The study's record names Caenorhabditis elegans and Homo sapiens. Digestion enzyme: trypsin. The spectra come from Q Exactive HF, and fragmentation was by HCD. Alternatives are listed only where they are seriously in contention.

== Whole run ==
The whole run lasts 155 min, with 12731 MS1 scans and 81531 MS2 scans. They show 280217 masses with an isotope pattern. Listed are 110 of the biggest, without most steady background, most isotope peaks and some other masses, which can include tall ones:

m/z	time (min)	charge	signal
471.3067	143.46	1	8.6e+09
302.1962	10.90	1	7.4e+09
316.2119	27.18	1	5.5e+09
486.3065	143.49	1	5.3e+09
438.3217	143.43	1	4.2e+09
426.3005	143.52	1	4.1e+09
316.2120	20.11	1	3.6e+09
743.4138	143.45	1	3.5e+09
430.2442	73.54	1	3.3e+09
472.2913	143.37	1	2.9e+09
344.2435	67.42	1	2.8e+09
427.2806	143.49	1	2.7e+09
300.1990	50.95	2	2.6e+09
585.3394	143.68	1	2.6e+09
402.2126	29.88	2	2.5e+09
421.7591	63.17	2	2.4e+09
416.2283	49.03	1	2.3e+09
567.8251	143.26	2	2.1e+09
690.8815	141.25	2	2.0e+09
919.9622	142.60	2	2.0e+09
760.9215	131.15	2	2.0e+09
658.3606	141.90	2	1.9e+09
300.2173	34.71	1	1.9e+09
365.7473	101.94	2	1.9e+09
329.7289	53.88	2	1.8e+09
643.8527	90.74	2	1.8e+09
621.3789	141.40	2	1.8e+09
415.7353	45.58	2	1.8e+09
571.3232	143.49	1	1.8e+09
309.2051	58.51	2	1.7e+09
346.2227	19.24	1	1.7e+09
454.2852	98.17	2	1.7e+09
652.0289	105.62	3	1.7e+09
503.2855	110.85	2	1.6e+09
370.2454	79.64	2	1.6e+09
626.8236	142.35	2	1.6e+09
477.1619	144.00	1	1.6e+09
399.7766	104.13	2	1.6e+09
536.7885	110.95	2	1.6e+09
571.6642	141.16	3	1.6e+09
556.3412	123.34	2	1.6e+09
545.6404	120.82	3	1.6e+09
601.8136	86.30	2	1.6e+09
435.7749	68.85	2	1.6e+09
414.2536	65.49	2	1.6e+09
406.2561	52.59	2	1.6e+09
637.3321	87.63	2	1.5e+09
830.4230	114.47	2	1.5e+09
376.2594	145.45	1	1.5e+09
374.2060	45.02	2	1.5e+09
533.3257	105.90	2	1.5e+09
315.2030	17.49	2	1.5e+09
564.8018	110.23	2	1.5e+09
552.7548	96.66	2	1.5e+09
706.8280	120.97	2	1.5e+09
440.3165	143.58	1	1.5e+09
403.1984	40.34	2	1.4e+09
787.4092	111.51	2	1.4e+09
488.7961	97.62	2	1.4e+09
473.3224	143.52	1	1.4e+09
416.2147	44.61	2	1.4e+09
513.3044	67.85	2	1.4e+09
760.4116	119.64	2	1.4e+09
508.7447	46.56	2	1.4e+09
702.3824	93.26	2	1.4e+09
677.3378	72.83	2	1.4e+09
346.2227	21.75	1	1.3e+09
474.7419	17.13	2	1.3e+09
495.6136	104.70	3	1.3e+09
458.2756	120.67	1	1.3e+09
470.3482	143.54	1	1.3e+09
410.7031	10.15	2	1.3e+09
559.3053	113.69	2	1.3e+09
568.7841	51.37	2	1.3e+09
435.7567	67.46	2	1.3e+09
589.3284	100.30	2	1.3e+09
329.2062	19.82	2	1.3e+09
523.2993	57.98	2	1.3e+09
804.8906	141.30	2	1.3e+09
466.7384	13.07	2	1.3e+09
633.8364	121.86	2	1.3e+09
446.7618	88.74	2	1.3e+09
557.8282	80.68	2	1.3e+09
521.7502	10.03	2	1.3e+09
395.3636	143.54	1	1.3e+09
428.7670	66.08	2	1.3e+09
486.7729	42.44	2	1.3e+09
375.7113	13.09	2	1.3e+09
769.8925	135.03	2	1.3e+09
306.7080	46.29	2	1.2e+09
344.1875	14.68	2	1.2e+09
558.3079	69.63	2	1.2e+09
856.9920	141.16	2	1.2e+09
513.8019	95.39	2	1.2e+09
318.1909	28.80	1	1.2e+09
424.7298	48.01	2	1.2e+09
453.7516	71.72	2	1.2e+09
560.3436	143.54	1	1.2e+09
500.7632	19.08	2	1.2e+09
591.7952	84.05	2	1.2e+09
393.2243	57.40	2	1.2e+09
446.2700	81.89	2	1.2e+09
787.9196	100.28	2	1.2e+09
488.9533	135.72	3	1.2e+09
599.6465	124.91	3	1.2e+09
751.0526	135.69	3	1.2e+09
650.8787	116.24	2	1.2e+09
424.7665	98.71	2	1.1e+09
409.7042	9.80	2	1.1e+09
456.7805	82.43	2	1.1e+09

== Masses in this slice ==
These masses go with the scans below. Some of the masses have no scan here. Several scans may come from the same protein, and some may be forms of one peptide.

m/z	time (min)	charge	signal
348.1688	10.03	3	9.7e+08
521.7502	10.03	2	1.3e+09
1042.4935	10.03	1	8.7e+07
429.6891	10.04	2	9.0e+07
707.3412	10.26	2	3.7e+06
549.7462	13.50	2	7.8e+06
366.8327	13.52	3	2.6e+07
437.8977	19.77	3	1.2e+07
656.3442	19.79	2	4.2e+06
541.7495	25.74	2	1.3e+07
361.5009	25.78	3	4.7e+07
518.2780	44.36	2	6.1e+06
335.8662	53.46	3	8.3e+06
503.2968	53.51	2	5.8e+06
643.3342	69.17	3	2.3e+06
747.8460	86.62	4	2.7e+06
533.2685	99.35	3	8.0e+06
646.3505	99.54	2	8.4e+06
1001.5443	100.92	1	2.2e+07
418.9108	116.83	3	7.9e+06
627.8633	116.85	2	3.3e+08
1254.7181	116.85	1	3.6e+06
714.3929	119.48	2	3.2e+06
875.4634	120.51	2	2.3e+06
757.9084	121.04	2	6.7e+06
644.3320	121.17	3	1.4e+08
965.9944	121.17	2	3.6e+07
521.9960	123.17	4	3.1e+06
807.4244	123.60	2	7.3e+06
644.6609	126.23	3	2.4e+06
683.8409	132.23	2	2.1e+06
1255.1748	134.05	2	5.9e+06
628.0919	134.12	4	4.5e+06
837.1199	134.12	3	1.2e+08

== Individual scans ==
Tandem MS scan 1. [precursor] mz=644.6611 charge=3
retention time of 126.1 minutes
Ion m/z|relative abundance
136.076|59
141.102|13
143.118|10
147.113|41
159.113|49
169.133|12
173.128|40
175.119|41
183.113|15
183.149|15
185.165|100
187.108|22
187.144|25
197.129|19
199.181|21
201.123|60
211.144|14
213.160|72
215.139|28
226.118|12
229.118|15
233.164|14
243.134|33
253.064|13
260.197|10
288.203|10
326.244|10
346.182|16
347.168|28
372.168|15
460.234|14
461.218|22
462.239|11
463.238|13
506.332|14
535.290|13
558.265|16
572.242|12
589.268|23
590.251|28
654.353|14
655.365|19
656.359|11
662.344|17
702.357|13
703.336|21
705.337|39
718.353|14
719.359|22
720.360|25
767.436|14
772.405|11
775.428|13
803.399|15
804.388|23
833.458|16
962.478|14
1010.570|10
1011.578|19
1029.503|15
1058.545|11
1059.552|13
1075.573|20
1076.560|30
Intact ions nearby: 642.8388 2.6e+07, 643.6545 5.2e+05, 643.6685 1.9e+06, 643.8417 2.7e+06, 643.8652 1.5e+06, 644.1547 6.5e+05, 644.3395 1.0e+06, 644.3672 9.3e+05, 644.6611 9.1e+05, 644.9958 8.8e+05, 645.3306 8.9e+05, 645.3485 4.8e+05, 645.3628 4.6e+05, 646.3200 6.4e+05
Annotated peaks:
  175.119 y(1) +R
  346.182 y(3) +GN
  461.218 y(4) +D
  590.251 y(5) +Q[Deamidated]
  703.336 y(6) +L
  804.388 y(7) +T
  187.108 b(2) +SV
  558.265 b(5) +YAH
  705.337 b(6) +F
  1029.503 b(9) +PIN
  572.242 y(5)-H2O
  159.113 a(2)
  372.168 internal-YAH
  136.076 Imm-Y
Assignment: SVYAHFPINVTLQ[Deamidated]DGNR
Confidence: tentative
Alternative assignments: SVYAHFPINVTLQDGN[Deamidated]R (speculative); SVYAHFPIN[Deamidated]VTLQDGNR (speculative)
Localization is not certain.

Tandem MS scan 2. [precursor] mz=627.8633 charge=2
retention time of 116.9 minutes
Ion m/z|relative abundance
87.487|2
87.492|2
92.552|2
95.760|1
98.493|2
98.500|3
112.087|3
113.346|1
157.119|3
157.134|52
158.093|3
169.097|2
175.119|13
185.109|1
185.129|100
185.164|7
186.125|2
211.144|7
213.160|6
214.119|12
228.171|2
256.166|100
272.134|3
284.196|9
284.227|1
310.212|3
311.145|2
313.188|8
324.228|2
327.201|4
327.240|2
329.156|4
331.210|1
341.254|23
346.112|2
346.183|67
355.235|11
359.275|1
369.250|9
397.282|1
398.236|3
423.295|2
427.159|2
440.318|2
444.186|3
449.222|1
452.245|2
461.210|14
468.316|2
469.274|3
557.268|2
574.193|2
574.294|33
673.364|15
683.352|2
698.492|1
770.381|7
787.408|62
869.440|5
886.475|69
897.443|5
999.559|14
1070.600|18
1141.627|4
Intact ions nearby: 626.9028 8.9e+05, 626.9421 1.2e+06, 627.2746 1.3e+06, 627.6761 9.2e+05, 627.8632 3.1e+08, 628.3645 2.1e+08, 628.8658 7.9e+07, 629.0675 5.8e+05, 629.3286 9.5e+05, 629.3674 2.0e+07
Annotated peaks:
  175.119 y(1) +R
  346.183 y(3) +GN
  461.210 y(4) +D
  574.294 y(5) +I
  673.364 y(6) +V
  787.408 y(7) +N
  886.475 y(8) +V
  999.559 y(9) +I
  1070.600 y(10) +A
  1141.627 y(11) +A
  185.129 b(2) +LA
  256.166 b(3) +A
  369.250 b(4) +I
  468.316 b(5) +V
  158.093 y(1)-NH3
  272.134 y(2)-NH3
  329.156 y(3)-NH3
  444.186 y(4)-NH3
  557.268 y(5)-NH3
  770.381 y(7)-NH3
  869.440 y(8)-NH3
  157.134 a(2)
  228.171 a(3)
  341.254 a(4)
  185.164 internal-IV-CO
  186.125 internal-VN-CO
  213.160 internal-IV
  214.119 internal-VN
  284.196 internal-AIV
  313.188 internal-VNV
  327.201 internal-IVN
  355.235 internal-AAIV
  112.087 Imm-R-NH3
Assignment: LAAIVNVIDGNR
Confidence: firm
Alternative assignments: none in contention

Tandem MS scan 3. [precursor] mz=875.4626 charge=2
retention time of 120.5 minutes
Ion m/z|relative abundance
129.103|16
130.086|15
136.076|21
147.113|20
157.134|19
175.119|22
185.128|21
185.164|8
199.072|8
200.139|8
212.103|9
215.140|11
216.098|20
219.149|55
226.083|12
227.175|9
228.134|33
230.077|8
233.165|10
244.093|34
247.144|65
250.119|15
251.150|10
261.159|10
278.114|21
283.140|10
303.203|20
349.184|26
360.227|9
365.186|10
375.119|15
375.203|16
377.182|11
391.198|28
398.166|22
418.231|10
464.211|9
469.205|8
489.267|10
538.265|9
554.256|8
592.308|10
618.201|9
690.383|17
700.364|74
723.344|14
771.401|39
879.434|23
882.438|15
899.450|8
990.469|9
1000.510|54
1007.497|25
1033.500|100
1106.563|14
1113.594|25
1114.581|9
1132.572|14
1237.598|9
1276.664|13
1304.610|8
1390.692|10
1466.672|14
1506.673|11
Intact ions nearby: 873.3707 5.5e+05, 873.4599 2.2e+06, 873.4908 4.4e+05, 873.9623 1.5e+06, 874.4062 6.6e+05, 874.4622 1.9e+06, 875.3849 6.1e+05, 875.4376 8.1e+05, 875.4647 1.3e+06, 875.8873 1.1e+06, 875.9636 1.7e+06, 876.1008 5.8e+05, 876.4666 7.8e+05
Annotated peaks:
  147.113 y(1) +K
  303.203 y(3) +GV
  418.231 y(4) +D
  489.267 y(5) +A
  700.364 y(7) +PN
  771.401 y(8) +A
  899.450 y(9) +Q
  1000.510 y(10) +T
  1113.594 y(11) +I
  1276.664 y(12) +Y
  1390.692 y(13) +N
  247.144 b(2) +VF
  360.227 b(3) +I
  129.103 y(1)-H2O
  130.086 y(1)-NH3
  882.438 y(9)-NH3
  219.149 a(2)
  244.093 internal-ADG
  283.140 internal-APN
  375.203 internal-FIN
  391.198 internal-INY
  398.166 internal-PNAD
  538.265 internal-FINY
  554.256 internal-PNADGV
  136.076 Imm-Y
Assignment: VFINYITQAPNADGVK
Confidence: firm
Alternative assignments: none in contention

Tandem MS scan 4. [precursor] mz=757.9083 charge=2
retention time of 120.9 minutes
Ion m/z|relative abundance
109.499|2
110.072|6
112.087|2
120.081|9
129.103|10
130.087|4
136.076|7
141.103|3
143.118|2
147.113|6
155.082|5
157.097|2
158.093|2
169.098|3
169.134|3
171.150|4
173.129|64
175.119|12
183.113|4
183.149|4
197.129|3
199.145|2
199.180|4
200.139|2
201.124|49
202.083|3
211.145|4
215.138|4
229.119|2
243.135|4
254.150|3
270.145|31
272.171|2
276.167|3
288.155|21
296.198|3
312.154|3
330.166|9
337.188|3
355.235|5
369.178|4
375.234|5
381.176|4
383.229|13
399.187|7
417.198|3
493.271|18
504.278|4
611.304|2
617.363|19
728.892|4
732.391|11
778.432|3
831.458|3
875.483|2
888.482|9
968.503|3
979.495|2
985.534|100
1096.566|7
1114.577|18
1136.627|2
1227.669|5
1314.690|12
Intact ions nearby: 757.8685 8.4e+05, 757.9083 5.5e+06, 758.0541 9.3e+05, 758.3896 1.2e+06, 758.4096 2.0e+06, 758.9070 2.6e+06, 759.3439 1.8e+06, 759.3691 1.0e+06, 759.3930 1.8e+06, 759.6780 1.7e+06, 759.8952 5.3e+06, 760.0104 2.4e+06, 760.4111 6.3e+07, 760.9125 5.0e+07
Annotated peaks:
  175.119 y(1) +R
  276.167 y(2) +T
  375.234 y(3) +V
  504.278 y(4) +E
  617.363 y(5) +I
  732.391 y(6) +D
  831.458 y(7) +V
  888.482 y(8) +G
  985.534 y(9) +P
  493.271 y(9)^2
  1114.577 y(10) +E
  1227.669 y(11) +I
  1314.690 y(12) +S
  201.124 b(2) +SI
  288.155 b(3) +S
  158.093 y(1)-NH3
  968.503 y(9)-NH3
  1096.566 y(10)-H2O
  183.113 b(2)-H2O
  270.145 b(3)-H2O
  383.229 b(4)-H2O
  173.129 a(2)
  129.103 internal-GV-CO
  155.082 internal-PG
  157.097 internal-GV
  215.138 internal-IE-CO
  229.119 internal-DI
  243.135 internal-IE
  254.150 internal-PGV
  312.154 internal-SIE-H2O
  330.166 internal-SIE
  369.178 internal-PGVD
  611.304 internal-PGVDIE
  112.087 Imm-R-NH3
Assignment: SISIEPGVDIEVTR
Confidence: firm
Alternative assignments: none in contention

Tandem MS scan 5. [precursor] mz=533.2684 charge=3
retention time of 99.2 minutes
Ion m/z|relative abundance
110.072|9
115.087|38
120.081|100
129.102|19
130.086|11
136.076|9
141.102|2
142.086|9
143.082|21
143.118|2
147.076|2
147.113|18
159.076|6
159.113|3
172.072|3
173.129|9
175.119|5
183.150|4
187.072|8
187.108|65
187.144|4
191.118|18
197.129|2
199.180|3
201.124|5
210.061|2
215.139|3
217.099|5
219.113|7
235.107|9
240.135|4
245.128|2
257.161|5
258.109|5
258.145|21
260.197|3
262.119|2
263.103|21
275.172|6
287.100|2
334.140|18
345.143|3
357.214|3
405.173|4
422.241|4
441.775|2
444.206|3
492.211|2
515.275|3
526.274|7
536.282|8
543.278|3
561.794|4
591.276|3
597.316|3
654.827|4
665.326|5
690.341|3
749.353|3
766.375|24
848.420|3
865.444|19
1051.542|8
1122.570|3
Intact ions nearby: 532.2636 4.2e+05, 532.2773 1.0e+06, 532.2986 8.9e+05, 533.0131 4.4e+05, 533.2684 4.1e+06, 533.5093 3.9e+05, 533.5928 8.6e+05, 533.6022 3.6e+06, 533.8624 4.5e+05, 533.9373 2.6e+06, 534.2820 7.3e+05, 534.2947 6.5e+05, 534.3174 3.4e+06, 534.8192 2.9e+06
Annotated peaks:
  147.113 y(1) +K
  275.172 y(2) +Q
  422.241 y(3) +F
  536.282 y(4) +N
  665.326 y(5) +E
  766.375 y(6) +T
  865.444 y(7) +V
  1051.542 y(8) +K[Carboxymethyl]
  526.274 y(8)^2
  1122.570 y(9) +A
  561.794 y(9)^2
  597.316 y(10)^2 +A
  654.827 y(11)^2 +D
  143.082 b(2) +AA
  405.173 b(4) +FD
  129.102 y(1)-H2O
  130.086 y(1)-NH3
  257.161 y(2)-H2O
  258.145 y(2)-NH3
  749.353 y(6)-NH3
  848.420 y(7)-NH3
  115.087 a(2)
  159.076 internal-DA-CO
  173.129 internal-VT-CO
  187.072 internal-DA
  191.118 internal-AF-CO
  201.124 internal-VT
  219.113 internal-AF
  235.107 internal-FD-CO
  258.109 internal-DAA
  262.119 internal-NF
  263.103 internal-FD
  334.140 internal-AFD
  345.143 internal-TEN
  357.214 internal-AK[Carboxymethyl]V
  444.206 internal-DAAK[Carboxymethyl]
  492.211 internal-TENF
  120.081 Imm-F
Assignment: AAFDAAK[Carboxymethyl]VTENFQK
Confidence: fair
Alternative assignments: none in contention

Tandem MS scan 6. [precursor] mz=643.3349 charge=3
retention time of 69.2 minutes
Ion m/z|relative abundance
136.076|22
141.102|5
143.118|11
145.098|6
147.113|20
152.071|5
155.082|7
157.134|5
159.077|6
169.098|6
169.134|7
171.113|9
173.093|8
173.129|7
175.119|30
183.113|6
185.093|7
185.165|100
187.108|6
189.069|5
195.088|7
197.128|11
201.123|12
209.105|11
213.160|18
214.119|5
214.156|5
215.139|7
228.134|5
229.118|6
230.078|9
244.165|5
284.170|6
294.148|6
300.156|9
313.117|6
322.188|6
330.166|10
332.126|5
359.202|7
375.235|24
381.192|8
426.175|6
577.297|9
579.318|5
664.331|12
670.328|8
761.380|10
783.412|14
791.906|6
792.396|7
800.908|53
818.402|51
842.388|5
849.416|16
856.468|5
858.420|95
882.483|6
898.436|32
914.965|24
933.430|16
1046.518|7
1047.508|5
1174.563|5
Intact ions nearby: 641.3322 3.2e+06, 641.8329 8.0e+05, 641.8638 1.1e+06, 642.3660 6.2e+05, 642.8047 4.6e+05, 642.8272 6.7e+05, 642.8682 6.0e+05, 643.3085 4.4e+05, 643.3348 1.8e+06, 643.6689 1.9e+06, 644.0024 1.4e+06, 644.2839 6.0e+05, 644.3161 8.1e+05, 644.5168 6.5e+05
Annotated peaks:
  175.119 y(1) +R
  375.235 y(3) +VT
  577.297 y(5) +SD
  664.331 y(6) +S
  761.380 y(7) +P
  381.192 y(7)^2
  818.402 y(8) +G
  933.430 y(9) +D
  1046.518 y(10) +I
  1174.563 y(11) +Q
  800.908 y(15)^2
  858.420 y(16)^2 +D
  914.965 y(17)^2 +I
  213.160 b(2) +VI
  882.483 b(8)
  791.906 y(15)-H2O^2
  792.396 y(15)-NH3^2
  849.416 y(16)-H2O^2
  185.165 a(2)
  155.082 internal-GP
  173.129 internal-VT-CO
  183.113 internal-VT-H2O
  185.093 internal-PS
  201.123 internal-VT
  228.134 internal-VQ
  229.118 internal-ID
Assignment: VIDGNRVQIDGPSSDVTR
Confidence: firm
Alternative assignments: none in contention

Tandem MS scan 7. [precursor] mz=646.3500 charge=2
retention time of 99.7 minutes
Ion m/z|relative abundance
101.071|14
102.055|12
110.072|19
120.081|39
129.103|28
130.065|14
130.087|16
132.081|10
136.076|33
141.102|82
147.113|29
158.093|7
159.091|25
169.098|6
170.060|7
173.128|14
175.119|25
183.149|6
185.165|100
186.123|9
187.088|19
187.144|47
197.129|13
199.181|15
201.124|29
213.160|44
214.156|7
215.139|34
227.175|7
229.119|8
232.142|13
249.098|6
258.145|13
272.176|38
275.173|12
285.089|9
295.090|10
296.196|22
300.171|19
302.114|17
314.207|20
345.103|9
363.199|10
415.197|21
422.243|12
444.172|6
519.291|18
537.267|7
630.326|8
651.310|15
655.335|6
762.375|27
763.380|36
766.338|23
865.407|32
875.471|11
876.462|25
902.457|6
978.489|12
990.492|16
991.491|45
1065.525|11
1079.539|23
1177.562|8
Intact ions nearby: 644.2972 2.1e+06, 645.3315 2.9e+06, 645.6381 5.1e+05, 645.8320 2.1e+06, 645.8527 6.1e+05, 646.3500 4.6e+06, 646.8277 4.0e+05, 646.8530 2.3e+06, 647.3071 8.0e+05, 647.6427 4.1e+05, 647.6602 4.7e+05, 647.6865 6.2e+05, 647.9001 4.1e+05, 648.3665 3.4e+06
Annotated peaks:
  147.113 y(1) +K
  275.173 y(2) +Q
  422.243 y(3) +F
  537.267 y(4) +D
  651.310 y(5) +N
  766.338 y(6) +D
  865.407 y(7) +V
  978.489 y(8) +L
  1079.539 y(9) +T
  213.160 b(2) +LV
  314.207 b(3) +T
  129.103 y(1)-H2O
  130.087 y(1)-NH3
  258.145 y(2)-NH3
  296.196 b(3)-H2O
  185.165 a(2)
  345.103 internal-DND
  444.172 internal-VDND
  101.071 Imm-Q
  120.081 Imm-F
Assignment: LVTLVDNDFQK
Confidence: firm
Alternative assignments: none in contention

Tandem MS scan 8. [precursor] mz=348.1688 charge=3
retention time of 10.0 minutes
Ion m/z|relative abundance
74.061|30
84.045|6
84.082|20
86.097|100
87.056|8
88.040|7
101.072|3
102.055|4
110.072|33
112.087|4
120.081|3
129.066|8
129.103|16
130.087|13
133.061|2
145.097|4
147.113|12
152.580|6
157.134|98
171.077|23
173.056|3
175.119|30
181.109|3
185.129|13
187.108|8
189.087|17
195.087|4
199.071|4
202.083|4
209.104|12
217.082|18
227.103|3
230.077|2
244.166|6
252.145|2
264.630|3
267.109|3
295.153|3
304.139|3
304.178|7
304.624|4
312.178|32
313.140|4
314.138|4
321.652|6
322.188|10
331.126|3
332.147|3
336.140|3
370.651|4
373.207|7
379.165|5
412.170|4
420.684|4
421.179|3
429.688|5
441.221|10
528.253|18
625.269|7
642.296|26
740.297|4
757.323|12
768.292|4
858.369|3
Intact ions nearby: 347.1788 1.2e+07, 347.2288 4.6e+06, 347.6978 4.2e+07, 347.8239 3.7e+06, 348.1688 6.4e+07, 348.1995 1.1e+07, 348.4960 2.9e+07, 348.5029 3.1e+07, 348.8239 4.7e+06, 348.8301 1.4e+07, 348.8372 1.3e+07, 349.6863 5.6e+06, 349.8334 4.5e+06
Annotated peaks:
  175.119 y(1) +R
  312.178 y(2) +H
  441.221 y(3) +E
  528.253 y(4) +S
  264.630 y(4)^2
  642.296 y(5) +N
  321.652 y(5)^2
  757.323 y(6) +D
  379.165 y(6)^2
  858.369 y(7) +T
  429.688 y(7)^2
  185.129 b(2) +AI
  295.153 y(2)-NH3
  625.269 y(5)-NH3
  313.140 y(5)-NH3^2
  740.297 y(6)-NH3
  370.651 y(6)-NH3^2
  420.684 y(7)-H2O^2
  421.179 y(7)-NH3^2
  157.134 a(2)
  189.087 internal-TD-CO
  199.071 internal-TD-H2O
  202.083 internal-NS
  217.082 internal-TD
  230.077 internal-DN
  267.109 internal-EH
  331.126 internal-TDN
  74.061 Imm-T
  84.045 Imm-E-H2O
  86.097 Imm-L/I
  87.056 Imm-N
  88.040 Imm-D
  102.055 Imm-E
  110.072 Imm-H
  112.087 Imm-R-NH3
Assignment: AITDNSEHR
Confidence: firm
Alternative assignments: none in contention

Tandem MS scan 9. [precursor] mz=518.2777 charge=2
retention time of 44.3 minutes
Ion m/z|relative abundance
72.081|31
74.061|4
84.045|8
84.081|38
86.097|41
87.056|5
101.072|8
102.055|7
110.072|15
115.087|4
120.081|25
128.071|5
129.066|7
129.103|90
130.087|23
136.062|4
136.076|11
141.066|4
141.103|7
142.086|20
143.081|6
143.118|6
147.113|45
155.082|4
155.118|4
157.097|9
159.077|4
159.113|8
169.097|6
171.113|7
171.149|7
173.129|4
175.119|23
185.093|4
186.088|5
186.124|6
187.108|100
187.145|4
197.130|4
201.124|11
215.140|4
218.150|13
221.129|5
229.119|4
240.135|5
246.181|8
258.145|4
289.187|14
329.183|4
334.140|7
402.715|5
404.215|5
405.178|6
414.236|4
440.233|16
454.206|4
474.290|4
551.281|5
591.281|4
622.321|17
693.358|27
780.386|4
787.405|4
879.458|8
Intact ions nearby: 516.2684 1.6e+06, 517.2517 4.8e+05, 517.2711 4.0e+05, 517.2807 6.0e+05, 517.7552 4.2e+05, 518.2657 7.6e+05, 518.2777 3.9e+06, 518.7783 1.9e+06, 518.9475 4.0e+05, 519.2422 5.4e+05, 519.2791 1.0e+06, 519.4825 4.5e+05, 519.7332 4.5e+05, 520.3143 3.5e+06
Annotated peaks:
  147.113 y(1) +K
  218.150 y(2) +A
  289.187 y(3) +A
  404.215 y(4) +D
  551.281 y(5) +F
  622.321 y(6) +A
  693.358 y(7) +A
  879.458 y(8) +K[Carboxymethyl]
  440.233 y(8)^2
  157.097 b(2) +GV
  414.236 b(4) +K[Carboxymethyl]A
  130.087 y(1)-NH3
  201.124 y(2)-NH3
  129.103 a(2)
  115.087 internal-AA-CO
  143.081 internal-AA
  258.145 internal-K[Carboxymethyl]A
  329.183 internal-K[Carboxymethyl]AA
  334.140 internal-AFD
  405.178 internal-AAFD
  72.081 Imm-V
  84.081 Imm-K-NH3
  120.081 Imm-F
Assignment: GVK[Carboxymethyl]AAFDAAK
Confidence: fair
Alternative assignments: none in contention

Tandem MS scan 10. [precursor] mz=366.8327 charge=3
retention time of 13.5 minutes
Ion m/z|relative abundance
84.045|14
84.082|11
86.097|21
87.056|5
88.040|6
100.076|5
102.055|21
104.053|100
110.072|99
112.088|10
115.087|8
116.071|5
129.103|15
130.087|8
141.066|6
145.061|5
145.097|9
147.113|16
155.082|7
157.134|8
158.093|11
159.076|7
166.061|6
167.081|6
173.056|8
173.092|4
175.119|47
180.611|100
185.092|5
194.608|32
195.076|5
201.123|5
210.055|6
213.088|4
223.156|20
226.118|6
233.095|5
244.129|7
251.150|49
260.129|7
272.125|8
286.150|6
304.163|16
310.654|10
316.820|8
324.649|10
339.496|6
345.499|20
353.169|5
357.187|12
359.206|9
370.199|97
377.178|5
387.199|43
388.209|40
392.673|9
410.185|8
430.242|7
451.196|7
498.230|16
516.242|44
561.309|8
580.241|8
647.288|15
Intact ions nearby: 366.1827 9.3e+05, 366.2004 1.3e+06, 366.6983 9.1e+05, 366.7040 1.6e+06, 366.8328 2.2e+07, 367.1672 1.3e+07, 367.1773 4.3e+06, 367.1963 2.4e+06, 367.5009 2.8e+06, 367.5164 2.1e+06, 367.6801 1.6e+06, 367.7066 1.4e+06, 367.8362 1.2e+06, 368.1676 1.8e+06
Annotated peaks:
  175.119 y(1) +R
  304.163 y(2) +E
  451.196 y(3) +M[Oxidation]
  580.241 y(4) +E
  251.150 b(2) +HL
  388.209 b(3) +H
  194.608 b(3)^2
  260.129 b(4)^2 +M
  324.649 b(5)^2 +E
  158.093 y(1)-NH3
  286.150 y(2)-H2O
  387.199 y(3)-CH4SO
  516.242 y(4)-CH4SO
  370.199 b(3)-H2O
  223.156 a(2)
  345.499 precursor-CH4SO^3
  84.045 Imm-E-H2O
  86.097 Imm-L/I
  102.055 Imm-E
  104.053 Imm-M
  110.072 Imm-H
  112.088 Imm-R-NH3
Assignment: HLHMEM[Oxidation]ER
Confidence: firm
Alternative assignments: none in contention

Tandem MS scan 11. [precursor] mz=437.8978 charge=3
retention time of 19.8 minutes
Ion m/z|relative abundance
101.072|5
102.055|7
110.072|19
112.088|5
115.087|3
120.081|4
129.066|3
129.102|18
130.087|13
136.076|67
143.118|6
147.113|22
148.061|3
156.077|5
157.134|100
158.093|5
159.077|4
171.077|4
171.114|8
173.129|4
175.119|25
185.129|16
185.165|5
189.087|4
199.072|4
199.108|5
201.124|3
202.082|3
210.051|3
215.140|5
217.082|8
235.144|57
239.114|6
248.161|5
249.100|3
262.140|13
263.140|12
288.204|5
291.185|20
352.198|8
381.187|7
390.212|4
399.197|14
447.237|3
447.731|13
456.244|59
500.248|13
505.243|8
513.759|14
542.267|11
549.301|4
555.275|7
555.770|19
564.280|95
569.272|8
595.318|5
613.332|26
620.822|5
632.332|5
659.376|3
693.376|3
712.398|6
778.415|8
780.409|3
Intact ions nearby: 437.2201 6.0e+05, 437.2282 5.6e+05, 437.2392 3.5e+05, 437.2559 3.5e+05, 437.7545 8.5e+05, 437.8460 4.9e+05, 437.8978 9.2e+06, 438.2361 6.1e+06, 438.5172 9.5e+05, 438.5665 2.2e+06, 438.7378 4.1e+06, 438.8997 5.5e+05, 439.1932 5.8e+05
Compared with scan 8, the neutral mass is about 269.19 Da heavier. Shared peaks include scan 8's b(2) and y(1). Shifted by that mass, divided by the ion's charge: scan 8's y(5)^2 to 456.244 (y(7)^2 here), y(6)^2 to 513.759 (y(8)^2 here), y(7)^2 to 564.280 (y(9)^2 here).
Annotated peaks:
  175.119 y(1) +R
  288.204 y(2) +I
  291.185 y(4)^2 +HR
  456.244 y(7)^2 +NSE
  513.759 y(8)^2 +D
  564.280 y(9)^2 +T
  620.822 y(10)^2 +I
  185.129 b(2) +AI
  158.093 y(1)-NH3
  693.376 y(5)-NH3
  780.409 y(6)-NH3
  447.237 y(7)-H2O^2
  447.731 y(7)-NH3^2
  505.243 y(8)-NH3^2
  555.275 y(9)-H2O^2
  555.770 y(9)-NH3^2
  157.134 a(2)
  189.087 internal-TD-CO
  199.072 internal-TD-H2O
  202.082 internal-NS
  215.140 internal-IT
  217.082 internal-TD
  102.055 Imm-E
  110.072 Imm-H
  112.088 Imm-R-NH3
Assignment: AITDNSEHRIR
Confidence: firm
Alternative assignments: none in contention

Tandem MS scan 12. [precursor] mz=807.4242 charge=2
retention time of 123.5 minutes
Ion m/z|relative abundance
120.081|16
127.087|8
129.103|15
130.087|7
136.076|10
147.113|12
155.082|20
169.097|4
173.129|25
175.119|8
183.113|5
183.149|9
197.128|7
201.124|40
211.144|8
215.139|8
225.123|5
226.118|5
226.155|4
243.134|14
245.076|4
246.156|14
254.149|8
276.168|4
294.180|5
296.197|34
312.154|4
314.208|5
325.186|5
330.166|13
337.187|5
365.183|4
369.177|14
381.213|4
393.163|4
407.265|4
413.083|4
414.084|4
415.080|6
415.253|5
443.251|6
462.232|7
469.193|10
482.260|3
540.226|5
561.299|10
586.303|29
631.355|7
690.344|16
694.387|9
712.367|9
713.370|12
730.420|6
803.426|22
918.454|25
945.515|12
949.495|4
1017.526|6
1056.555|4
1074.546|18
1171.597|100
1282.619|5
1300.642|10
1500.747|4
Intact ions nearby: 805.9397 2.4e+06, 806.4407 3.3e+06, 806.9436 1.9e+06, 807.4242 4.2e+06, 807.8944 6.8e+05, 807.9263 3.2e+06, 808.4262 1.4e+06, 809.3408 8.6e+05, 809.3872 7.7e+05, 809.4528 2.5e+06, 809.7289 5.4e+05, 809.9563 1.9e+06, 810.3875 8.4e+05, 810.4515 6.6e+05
Annotated peaks:
  462.232 y(4)
  561.299 y(5) +V
  690.344 y(6) +E
  803.426 y(7) +I
  918.454 y(8) +D
  1017.526 y(9) +V
  1074.546 y(10) +G
  1171.597 y(11) +P
  586.303 y(11)^2
  1300.642 y(12) +E
  1500.747 y(14) +SI
  201.124 b(2) +IS
  314.208 b(3) +I
  443.251 b(4) +E
  1282.619 y(12)-H2O
  183.113 b(2)-H2O
  296.197 b(3)-H2O
  173.129 a(2)
  415.253 a(4)
  127.087 internal-PG-CO
  155.082 internal-PG
  215.139 internal-IE-CO
  225.123 internal-IE-H2O
  243.134 internal-IE
  254.149 internal-PGV
  312.154 internal-SIE-H2O
  330.166 internal-SIE
  369.177 internal-PGVD
  482.260 internal-PGVDI
Assignment: ISIEPGVDIEVTRAD
Confidence: firm
Alternative assignments: none in contention

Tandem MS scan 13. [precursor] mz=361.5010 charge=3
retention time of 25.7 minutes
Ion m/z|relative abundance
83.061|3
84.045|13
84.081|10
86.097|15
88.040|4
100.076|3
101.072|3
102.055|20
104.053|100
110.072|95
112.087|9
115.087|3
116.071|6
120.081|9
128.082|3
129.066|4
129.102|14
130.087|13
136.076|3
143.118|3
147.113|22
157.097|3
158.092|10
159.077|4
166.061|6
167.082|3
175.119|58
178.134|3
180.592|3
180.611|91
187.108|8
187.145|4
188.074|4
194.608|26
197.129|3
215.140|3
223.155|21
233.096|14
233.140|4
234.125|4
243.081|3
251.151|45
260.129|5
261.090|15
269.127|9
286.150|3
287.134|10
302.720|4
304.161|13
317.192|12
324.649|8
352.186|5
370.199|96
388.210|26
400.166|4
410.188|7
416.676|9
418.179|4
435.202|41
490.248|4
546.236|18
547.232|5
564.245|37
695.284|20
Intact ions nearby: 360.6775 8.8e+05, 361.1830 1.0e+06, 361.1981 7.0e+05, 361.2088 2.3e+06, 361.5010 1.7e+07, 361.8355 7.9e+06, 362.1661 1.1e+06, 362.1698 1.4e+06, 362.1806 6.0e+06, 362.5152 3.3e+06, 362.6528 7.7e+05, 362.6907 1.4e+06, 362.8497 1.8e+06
Against scan 10, the neutral mass is about 16.00 Da lighter. Recurring here: that scan's b(2), b(3), b(3)^2, b(4)^2, b(5)^2, y(1) and y(2). Shifted by that mass: scan 10's y(3) to 435.202, y(4) to 564.245.
Annotated peaks:
  175.119 y(1) +R
  304.161 y(2) +E
  435.202 y(3) +M
  564.245 y(4) +E
  695.284 y(5) +M
  416.676 y(6)^2 +H
  251.151 b(2) +HL
  388.210 b(3) +H
  194.608 b(3)^2
  260.129 b(4)^2 +M
  324.649 b(5)^2 +E
  158.092 y(1)-NH3
  286.150 y(2)-H2O
  287.134 y(2)-NH3
  418.179 y(3)-NH3
  546.236 y(4)-H2O
  233.140 b(2)-H2O
  370.199 b(3)-H2O
  223.155 a(2)
  233.096 internal-ME-CO
  243.081 internal-ME-H2O
  261.090 internal-ME
  84.045 Imm-E-H2O
  86.097 Imm-L/I
  102.055 Imm-E
  104.053 Imm-M
  110.072 Imm-H
  112.087 Imm-R-NH3
Assignment: HLHMEMER
Confidence: firm
Alternative assignments: none in contention

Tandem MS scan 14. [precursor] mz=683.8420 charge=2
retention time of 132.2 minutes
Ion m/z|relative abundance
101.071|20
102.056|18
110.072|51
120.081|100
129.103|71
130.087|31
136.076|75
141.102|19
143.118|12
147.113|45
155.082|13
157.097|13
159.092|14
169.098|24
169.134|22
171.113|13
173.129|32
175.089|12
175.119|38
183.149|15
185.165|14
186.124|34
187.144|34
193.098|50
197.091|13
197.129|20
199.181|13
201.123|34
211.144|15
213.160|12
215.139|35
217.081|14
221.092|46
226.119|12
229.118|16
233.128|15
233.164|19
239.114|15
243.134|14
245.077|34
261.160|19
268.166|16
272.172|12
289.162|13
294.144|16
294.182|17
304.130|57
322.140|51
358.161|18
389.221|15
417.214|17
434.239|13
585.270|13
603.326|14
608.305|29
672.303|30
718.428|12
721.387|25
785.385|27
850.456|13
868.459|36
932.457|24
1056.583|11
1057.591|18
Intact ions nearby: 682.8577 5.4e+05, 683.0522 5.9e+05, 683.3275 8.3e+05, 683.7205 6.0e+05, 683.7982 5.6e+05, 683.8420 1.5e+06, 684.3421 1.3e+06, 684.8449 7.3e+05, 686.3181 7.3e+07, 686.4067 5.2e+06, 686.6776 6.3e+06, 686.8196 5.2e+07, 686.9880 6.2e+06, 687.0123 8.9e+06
Annotated peaks:
  147.113 y(1) +K
  294.182 y(2) +F
  585.270 y(5) +SGM[Oxidation]
  672.303 y(6) +S
  785.385 y(7) +L
  932.457 y(8) +F
  221.092 b(2) +GY
  322.140 b(3) +T
  129.103 y(1)-H2O
  130.087 y(1)-NH3
  434.239 y(4)-CH4SO
  608.305 y(6)-CH4SO
  721.387 y(7)-CH4SO
  868.459 y(8)-CH4SO
  304.130 b(3)-H2O
  417.214 b(4)-H2O
  193.098 a(2)
  294.144 a(3)
  120.081 Imm-F
  136.076 Imm-Y
Assignment: GYTLFLSSGM[Oxidation]FK
Confidence: firm
Alternative assignments: none in contention

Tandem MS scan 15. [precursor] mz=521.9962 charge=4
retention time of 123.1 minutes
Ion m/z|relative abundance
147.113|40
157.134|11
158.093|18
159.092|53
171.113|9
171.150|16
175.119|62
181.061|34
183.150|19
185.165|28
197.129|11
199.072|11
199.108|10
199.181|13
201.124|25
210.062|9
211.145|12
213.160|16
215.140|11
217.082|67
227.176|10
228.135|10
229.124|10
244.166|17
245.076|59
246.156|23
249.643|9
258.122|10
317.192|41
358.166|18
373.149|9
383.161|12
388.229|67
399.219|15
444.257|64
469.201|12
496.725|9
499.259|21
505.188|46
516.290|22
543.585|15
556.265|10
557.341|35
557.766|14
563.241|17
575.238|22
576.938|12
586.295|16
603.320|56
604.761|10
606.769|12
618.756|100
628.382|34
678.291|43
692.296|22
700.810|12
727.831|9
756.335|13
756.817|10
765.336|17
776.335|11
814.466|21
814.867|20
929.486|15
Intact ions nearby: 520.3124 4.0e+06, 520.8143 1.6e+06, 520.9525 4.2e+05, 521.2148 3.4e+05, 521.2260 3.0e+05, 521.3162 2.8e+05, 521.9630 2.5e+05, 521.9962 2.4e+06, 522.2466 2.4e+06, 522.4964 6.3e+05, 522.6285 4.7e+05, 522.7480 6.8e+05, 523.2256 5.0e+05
Annotated peaks:
  175.119 y(1) +R
  246.156 y(2) +A
  317.192 y(3) +A
  388.229 y(4) +A
  516.290 y(5) +Q
  603.320 y(6) +S
  700.810 y(13)^2
  765.336 y(14)^2 +E
  814.867 y(15)^2 +V
  245.076 b(2) +DE
  358.166 b(3) +I
  158.093 y(1)-NH3
  499.259 y(5)-NH3
  586.295 y(6)-NH3
  606.769 y(11)-NH3^2
  692.296 y(13)-NH3^2
  756.335 y(14)-H2O^2
  756.817 y(14)-NH3^2
  217.082 a(2)
Assignment: DEIVVEGNDVQFVSQAAAR + a calcium ion in place of two protons (+37.947 Da) (site open)
Confidence: good
Alternative assignments: none in contention

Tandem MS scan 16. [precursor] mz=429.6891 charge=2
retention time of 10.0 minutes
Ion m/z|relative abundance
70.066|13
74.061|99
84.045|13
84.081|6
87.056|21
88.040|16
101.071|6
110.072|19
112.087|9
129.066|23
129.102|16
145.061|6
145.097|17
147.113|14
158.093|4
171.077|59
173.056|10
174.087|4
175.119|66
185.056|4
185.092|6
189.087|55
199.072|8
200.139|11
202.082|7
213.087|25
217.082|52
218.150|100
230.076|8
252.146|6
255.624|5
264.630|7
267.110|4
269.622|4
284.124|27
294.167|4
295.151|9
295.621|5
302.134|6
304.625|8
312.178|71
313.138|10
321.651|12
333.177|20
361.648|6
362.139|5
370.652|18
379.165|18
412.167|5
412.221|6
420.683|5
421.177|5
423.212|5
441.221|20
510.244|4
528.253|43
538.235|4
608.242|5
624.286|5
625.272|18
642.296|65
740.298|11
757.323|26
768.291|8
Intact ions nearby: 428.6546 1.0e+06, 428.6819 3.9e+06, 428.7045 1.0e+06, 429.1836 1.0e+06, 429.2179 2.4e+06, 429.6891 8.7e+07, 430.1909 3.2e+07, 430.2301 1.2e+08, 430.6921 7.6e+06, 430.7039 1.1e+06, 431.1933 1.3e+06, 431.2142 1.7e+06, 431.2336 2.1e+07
Against scan 8, the neutral mass is about 184.12 Da lighter. The two peak together, so the shorter may have broken off the longer in the ion source. The peaks in common include that scan's y(2), y(3), y(4), y(4)^2, y(5), y(5)^2, y(6) and y(6)^2.
Annotated peaks:
  175.119 y(1) +R
  312.178 y(2) +H
  441.221 y(3) +E
  528.253 y(4) +S
  264.630 y(4)^2
  642.296 y(5) +N
  321.651 y(5)^2
  757.323 y(6) +D
  379.165 y(6)^2
  217.082 b(2) +TD
  158.093 y(1)-NH3
  294.167 y(2)-H2O
  295.151 y(2)-NH3
  423.212 y(3)-H2O
  510.244 y(4)-H2O
  255.624 y(4)-H2O^2
  624.286 y(5)-H2O
  625.272 y(5)-NH3
  313.138 y(5)-NH3^2
  740.298 y(6)-NH3
  370.652 y(6)-NH3^2
  199.072 b(2)-H2O
  74.061 a(1)
  189.087 a(2)
  420.683 precursor-H2O^2
  421.177 precursor-NH3^2
  174.087 internal-NS-CO
  202.082 internal-NS
  230.076 internal-DN
  267.110 internal-EH
  84.045 Imm-E-H2O
  87.056 Imm-N
  88.040 Imm-D
  110.072 Imm-H
  112.087 Imm-R-NH3
Assignment: TDNSEHR
Confidence: firm
Alternative assignments: none in contention

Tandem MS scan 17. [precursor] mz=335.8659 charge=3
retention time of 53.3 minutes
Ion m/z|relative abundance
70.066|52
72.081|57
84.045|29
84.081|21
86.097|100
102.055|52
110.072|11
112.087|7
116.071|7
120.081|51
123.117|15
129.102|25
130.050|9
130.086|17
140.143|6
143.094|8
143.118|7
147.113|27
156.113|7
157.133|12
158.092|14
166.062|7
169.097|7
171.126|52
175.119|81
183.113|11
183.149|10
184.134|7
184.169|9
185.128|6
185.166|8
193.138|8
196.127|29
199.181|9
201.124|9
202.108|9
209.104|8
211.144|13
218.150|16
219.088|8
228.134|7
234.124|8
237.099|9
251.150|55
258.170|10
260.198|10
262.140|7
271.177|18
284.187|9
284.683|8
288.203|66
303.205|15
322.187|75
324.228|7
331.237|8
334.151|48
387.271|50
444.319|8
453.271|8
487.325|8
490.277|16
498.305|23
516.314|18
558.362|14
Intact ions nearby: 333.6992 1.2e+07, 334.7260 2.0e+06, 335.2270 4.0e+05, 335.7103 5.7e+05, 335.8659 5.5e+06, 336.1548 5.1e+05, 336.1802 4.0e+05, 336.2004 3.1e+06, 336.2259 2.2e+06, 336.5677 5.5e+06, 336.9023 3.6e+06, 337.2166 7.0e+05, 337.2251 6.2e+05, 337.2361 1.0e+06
Annotated peaks:
  175.119 y(1) +R
  288.203 y(2) +L
  387.271 y(3) +V
  516.314 y(4) +E
  251.150 b(2) +LH
  322.187 b(3) +A
  490.277 b(5) +PA
  158.092 y(1)-NH3
  271.177 y(2)-NH3
  498.305 y(4)-H2O
  169.097 internal-AP
  209.104 internal-HA
  70.066 Imm-P
  72.081 Imm-V
  84.045 Imm-E-H2O
  86.097 Imm-L/I
  102.055 Imm-E
  110.072 Imm-H
  112.087 Imm-R-NH3
Assignment: LHAPAEVLR
Confidence: firm
Alternative assignments: none in contention

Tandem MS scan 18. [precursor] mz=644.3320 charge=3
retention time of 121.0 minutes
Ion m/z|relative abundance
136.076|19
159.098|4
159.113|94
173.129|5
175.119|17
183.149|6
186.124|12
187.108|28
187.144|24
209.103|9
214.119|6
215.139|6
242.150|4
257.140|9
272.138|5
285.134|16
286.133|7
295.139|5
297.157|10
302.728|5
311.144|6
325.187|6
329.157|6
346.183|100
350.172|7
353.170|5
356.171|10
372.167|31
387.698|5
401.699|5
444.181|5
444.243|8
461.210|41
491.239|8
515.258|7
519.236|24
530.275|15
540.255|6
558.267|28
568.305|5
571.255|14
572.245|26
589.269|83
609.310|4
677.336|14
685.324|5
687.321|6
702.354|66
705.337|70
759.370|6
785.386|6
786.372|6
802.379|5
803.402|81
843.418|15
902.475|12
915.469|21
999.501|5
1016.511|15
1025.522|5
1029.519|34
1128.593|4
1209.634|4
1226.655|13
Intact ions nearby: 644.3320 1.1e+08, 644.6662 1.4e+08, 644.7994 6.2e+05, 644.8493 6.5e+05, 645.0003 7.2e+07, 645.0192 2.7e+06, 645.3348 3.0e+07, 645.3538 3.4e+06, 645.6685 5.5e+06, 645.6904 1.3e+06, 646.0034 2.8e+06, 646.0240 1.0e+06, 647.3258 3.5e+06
Annotated peaks:
  175.119 y(1) +R
  346.183 y(3) +GN
  461.210 y(4) +D
  589.269 y(5) +Q
  295.139 y(5)^2
  702.354 y(6) +L
  803.402 y(7) +T
  902.475 y(8) +V
  1016.511 y(9) +N
  1226.655 y(11) +PI
  187.108 b(2) +SV
  350.172 b(3) +Y
  558.267 b(5) +AH
  705.337 b(6) +F
  353.170 b(6)^2
  802.379 b(7) +P
  401.699 b(7)^2
  915.469 b(8) +I
  1029.519 b(9) +N
  515.258 b(9)^2
  1128.593 b(10) +V
  272.138 y(2)-NH3
  329.157 y(3)-NH3
  444.181 y(4)-NH3
  571.255 y(5)-H2O
  572.245 y(5)-NH3
  286.133 y(5)-H2O^2
  685.324 y(6)-NH3
  785.386 y(7)-H2O
  786.372 y(7)-NH3
  1209.634 y(11)-NH3
  540.255 b(5)-H2O
  687.321 b(6)-H2O
  159.113 a(2)
  530.275 a(5)
  677.336 a(6)
  186.124 internal-NV-CO
  187.144 internal-TL-CO
  209.103 internal-AH
  214.119 internal-NV
  215.139 internal-TL
  242.150 internal-LQ
  257.140 internal-HF-CO
  285.134 internal-HF
  325.187 internal-PIN
  356.171 internal-AHF
  372.167 internal-YAH
  519.236 internal-YAHF
  136.076 Imm-Y
Assignment: SVYAHFPINVTLQDGNR
Confidence: firm
Alternative assignments: none in contention

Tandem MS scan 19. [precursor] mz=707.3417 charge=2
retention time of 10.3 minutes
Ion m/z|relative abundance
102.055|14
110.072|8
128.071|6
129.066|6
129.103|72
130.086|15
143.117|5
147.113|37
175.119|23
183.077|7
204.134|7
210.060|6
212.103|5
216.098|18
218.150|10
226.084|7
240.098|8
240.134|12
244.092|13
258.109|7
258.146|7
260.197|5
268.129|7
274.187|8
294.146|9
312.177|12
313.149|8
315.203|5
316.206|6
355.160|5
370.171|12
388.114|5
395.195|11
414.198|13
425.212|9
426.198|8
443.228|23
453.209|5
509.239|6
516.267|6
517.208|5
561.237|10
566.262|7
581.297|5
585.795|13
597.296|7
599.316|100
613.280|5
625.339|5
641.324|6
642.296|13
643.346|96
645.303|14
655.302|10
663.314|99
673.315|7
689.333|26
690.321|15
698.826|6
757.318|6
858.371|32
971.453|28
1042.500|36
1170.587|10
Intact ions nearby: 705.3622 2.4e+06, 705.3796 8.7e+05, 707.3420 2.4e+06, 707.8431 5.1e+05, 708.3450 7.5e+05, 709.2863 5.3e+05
Compared with scan 8, the neutral mass is about 371.18 Da heavier. The peaks in common include scan 8's y(1), y(2), y(5), y(6) and y(7).
Annotated peaks:
  175.119 y(1) +R
  312.177 y(2) +H
  642.296 y(5) +NSE
  757.318 y(6) +D
  858.371 y(7) +T
  971.453 y(8) +I
  1042.500 y(9) +A
  1170.587 y(10) +K
  585.795 y(10)^2
  244.092 b(2) +NE
  443.228 b(4) +KA
  226.084 b(2)-H2O
  355.160 b(3)-NH3
  425.212 b(4)-H2O
  426.198 b(4)-NH3
  216.098 a(2)
  698.826 precursor-NH3^2
  102.055 Imm-E
  110.072 Imm-H
Assignment: NEKAITDNSEHR
Confidence: firm
Alternative assignments: none in contention

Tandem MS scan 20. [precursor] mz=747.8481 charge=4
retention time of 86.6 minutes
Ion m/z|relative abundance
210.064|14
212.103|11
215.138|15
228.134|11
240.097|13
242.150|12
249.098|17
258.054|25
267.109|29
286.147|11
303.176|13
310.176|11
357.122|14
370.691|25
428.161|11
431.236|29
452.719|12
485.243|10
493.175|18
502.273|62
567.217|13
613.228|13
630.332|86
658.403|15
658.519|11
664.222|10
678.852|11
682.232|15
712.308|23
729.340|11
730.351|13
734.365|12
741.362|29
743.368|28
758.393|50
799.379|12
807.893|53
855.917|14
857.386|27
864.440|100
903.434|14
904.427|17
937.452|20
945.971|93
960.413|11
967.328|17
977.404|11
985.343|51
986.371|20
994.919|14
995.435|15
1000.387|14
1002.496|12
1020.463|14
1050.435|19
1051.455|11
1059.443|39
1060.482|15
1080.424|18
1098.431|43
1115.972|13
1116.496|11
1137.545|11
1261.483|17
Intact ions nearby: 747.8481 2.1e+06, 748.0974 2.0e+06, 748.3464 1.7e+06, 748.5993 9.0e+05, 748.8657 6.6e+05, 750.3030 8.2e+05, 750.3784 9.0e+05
Annotated peaks:
  303.176 y(2) +QR
  431.236 y(3) +Q
  502.273 y(4) +A
  630.332 y(5) +Q
  758.393 y(6) +Q
  678.852 y(11)^2
  743.368 y(12)^2 +E
  807.893 y(13)^2 +E
  864.440 y(14)^2 +L
  945.971 y(15)^2 +Y
  1002.496 y(16)^2 +L
  267.109 b(2) +EH
  567.217 b(5) +NGE
  682.232 b(6) +D
  985.343 b(9) +TSD
  493.175 b(9)^2
  1098.431 b(10) +L
  1261.483 b(11) +Y
  994.919 b(17)^2
  1059.443 b(18)^2 +E
  1115.972 b(19)^2 +I
  286.147 y(2)-NH3
  485.243 y(4)-NH3
  741.362 y(6)-NH3
  734.365 y(12)-H2O^2
  799.379 y(13)-NH3^2
  855.917 y(14)-NH3^2
  937.452 y(15)-NH3^2
  249.098 b(2)-H2O
  664.222 b(6)-H2O
  967.328 b(9)-H2O
  1080.424 b(10)-H2O
  1050.435 b(18)-H2O^2
  242.150 internal-IQ
Assignment: EHNGEDTSDLYLEEREAEIQQAQQR
Confidence: firm
Alternative assignments: none in contention

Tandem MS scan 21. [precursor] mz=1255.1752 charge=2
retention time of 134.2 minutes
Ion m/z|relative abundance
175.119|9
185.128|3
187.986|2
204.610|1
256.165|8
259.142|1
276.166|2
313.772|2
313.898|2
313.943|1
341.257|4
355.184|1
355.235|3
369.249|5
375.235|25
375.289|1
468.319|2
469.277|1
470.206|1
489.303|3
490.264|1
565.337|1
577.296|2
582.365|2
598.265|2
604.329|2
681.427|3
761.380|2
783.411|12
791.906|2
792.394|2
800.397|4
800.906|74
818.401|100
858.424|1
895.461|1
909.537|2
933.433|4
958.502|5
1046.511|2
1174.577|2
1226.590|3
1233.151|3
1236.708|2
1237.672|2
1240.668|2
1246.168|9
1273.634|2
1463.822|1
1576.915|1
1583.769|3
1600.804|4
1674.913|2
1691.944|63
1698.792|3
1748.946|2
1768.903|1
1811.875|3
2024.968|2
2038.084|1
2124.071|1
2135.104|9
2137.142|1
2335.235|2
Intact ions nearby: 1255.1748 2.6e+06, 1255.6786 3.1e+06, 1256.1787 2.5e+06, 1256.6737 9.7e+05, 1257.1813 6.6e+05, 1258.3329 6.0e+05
Relative to scan 6, the neutral mass is about 581.35 Da heavier. The peaks in common include scan 6's y(5), y(7), y(8), y(9), y(10), y(11), y(15)^2 and y(16)^2. Moved by the same mass: scan 6's b(8) to 1463.822 (b(14) here).
Annotated peaks:
  175.119 y(1) +R
  276.166 y(2) +T
  375.235 y(3) +V
  490.264 y(4) +D
  577.296 y(5) +S
  761.380 y(7) +PS
  818.401 y(8) +G
  933.433 y(9) +D
  1046.511 y(10) +I
  1174.577 y(11) +Q
  1273.634 y(12) +V
  1600.804 y(15) +GNR
  800.906 y(15)^2
  858.424 y(16)^2 +D
  185.128 b(2) +LA
  256.165 b(3) +A
  369.249 b(4) +I
  468.319 b(5) +V
  582.365 b(6) +N
  681.427 b(7) +V
  909.537 b(9) +ID
  1236.708 b(12) +GNR
  1463.822 b(14) +VQ
  1576.915 b(15) +I
  1691.944 b(16) +D
  1748.946 b(17) +G
  2135.104 b(21)
  2335.235 b(23) +VT
  259.142 y(2)-NH3
  800.397 y(8)-H2O
  1583.769 y(15)-NH3
  791.906 y(15)-H2O^2
  792.394 y(15)-NH3^2
  1698.792 y(16)-NH3
  1811.875 y(17)-NH3
  2124.071 y(20)-NH3
  565.337 b(6)-NH3
  1674.913 b(16)-NH3
  958.502 b(19)-NH3^2
  341.257 a(4)
  1246.168 precursor-H2O^2
  355.235 internal-AAIV
Assignment: LAAIVNVIDGNRVQIDGPSSDVTR
Confidence: firm
Alternative assignments: none in contention

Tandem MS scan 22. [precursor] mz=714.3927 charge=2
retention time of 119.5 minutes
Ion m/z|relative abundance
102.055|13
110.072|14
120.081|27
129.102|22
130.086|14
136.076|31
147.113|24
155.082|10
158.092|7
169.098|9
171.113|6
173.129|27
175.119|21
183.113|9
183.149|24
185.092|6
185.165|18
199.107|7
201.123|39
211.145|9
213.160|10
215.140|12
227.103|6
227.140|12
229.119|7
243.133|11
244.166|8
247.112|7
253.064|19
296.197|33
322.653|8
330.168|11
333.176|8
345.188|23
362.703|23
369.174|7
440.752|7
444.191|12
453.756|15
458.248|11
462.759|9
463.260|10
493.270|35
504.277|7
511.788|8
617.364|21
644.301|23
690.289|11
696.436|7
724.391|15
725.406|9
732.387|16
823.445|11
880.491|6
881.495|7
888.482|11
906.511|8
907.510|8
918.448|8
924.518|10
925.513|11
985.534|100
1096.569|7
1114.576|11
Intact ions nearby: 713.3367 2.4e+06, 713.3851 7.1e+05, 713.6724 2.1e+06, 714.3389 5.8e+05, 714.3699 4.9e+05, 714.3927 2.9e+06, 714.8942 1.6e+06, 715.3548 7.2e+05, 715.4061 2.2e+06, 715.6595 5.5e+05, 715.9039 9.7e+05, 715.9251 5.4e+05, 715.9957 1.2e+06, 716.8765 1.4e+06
Relative to scan 4, this peptide measures about 87.03 Da lighter. Shared peaks include scan 4's y(1), y(4), y(5), y(6), y(8), y(9), y(9)^2 and y(10). Shifted by that mass: that scan's b(3) to 201.123 (b(2) here).
Annotated peaks:
  175.119 y(1) +R
  504.277 y(4) +EVT
  617.364 y(5) +I
  732.387 y(6) +D
  888.482 y(8) +GV
  985.534 y(9) +P
  493.270 y(9)^2
  1114.576 y(10) +E
  201.123 b(2) +IS
  158.092 y(1)-NH3
  1096.569 y(10)-H2O
  183.113 b(2)-H2O
  296.197 b(3)-H2O
  173.129 a(2)
  330.168 internal-SIE
  102.055 Imm-E
Assignment: ISIEPGVDIEVTR
Confidence: firm
Alternative assignments: none in contention

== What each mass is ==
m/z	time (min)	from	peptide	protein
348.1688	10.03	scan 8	AITDNSEHR	rps-20
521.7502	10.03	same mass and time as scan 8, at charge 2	AITDNSEHR	rps-20
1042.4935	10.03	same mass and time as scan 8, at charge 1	AITDNSEHR	rps-20
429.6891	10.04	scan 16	TDNSEHR	rps-20
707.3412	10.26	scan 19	NEKAITDNSEHR	rps-20
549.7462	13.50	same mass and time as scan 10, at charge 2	HLHMEM[Oxidation]ER	rpl-9
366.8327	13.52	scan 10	HLHMEM[Oxidation]ER	rpl-9
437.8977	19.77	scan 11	AITDNSEHRIR	rps-20
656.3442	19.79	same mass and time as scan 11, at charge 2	AITDNSEHRIR	rps-20
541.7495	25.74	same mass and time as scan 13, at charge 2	HLHMEMER	rpl-9
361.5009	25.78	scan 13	HLHMEMER	rpl-9
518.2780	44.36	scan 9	GVK[Carboxymethyl]AAFDAAK (uncertain)	rpl-14, if the peptide is right
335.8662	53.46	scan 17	LHAPAEVLR	rps-20
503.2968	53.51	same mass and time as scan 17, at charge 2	LHAPAEVLR	rps-20
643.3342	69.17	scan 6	VIDGNRVQIDGPSSDVTR	rpl-14
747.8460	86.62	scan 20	EHNGEDTSDLYLEEREAEIQQAQQR	xpo-1
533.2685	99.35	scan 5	AAFDAAK[Carboxymethyl]VTENFQK (uncertain)	rpl-14, if the peptide is right
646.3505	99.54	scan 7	LVTLVDNDFQK	mthf-1
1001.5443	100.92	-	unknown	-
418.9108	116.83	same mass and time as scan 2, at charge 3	LAAIVNVIDGNR	rpl-14
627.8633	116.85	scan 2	LAAIVNVIDGNR	rpl-14
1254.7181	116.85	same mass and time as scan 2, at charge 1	LAAIVNVIDGNR	rpl-14
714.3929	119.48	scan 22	ISIEPGVDIEVTR	rps-20
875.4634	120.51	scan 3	VFINYITQAPNADGVK	mthf-1
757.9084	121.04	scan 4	SISIEPGVDIEVTR	rps-20
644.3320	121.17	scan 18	SVYAHFPINVTLQDGNR	rpl-9
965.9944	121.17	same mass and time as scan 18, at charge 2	SVYAHFPINVTLQDGNR	rpl-9
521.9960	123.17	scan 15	DEIVVEGNDVQFVSQAAAR, carrying a calcium ion in place of two protons (+37.947 Da) at an undetermined site	rpl-9
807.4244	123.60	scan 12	ISIEPGVDIEVTRAD	rps-20
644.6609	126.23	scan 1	SVYAHFPINVTLQ[Deamidated]DGNR (site uncertain)	rpl-9
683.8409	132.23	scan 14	GYTLFLSSGM[Oxidation]FK	nduo-5
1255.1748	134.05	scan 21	LAAIVNVIDGNRVQIDGPSSDVTR	rpl-14
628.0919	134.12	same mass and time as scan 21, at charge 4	LAAIVNVIDGNRVQIDGPSSDVTR	rpl-14
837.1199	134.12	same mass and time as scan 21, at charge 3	LAAIVNVIDGNRVQIDGPSSDVTR	rpl-14

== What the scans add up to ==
- Scans 1, 10, 13, 15 and 18: 3 peptides of Large ribosomal subunit protein uL6 (rpl-9, Q95Y90). These scans cover residues 40-47, 92-108 and 140-158 of its 189 residues.
- Scans 2, 6 and 21: 3 peptides of Large ribosomal subunit protein eL14 (rpl-14, Q9XVE9). These scans cover residues 24-47 of its 135 residues. Scans 5 and 9 may belong here too.
- Scans 3 and 7: 2 peptides of Probable methylenetetrahydrofolate reductase (NADPH) (mthf-1, Q17693). These scans cover residues 448-463 and 636-646 of its 663 residues.
- Scans 4, 8, 11, 12, 16, 17, 19 and 22: 8 peptides of Small ribosomal subunit protein uS10 (rps-20, Q8WQA8). These scans cover residues 7-20, 90-98 and 102-117 of its 117 residues.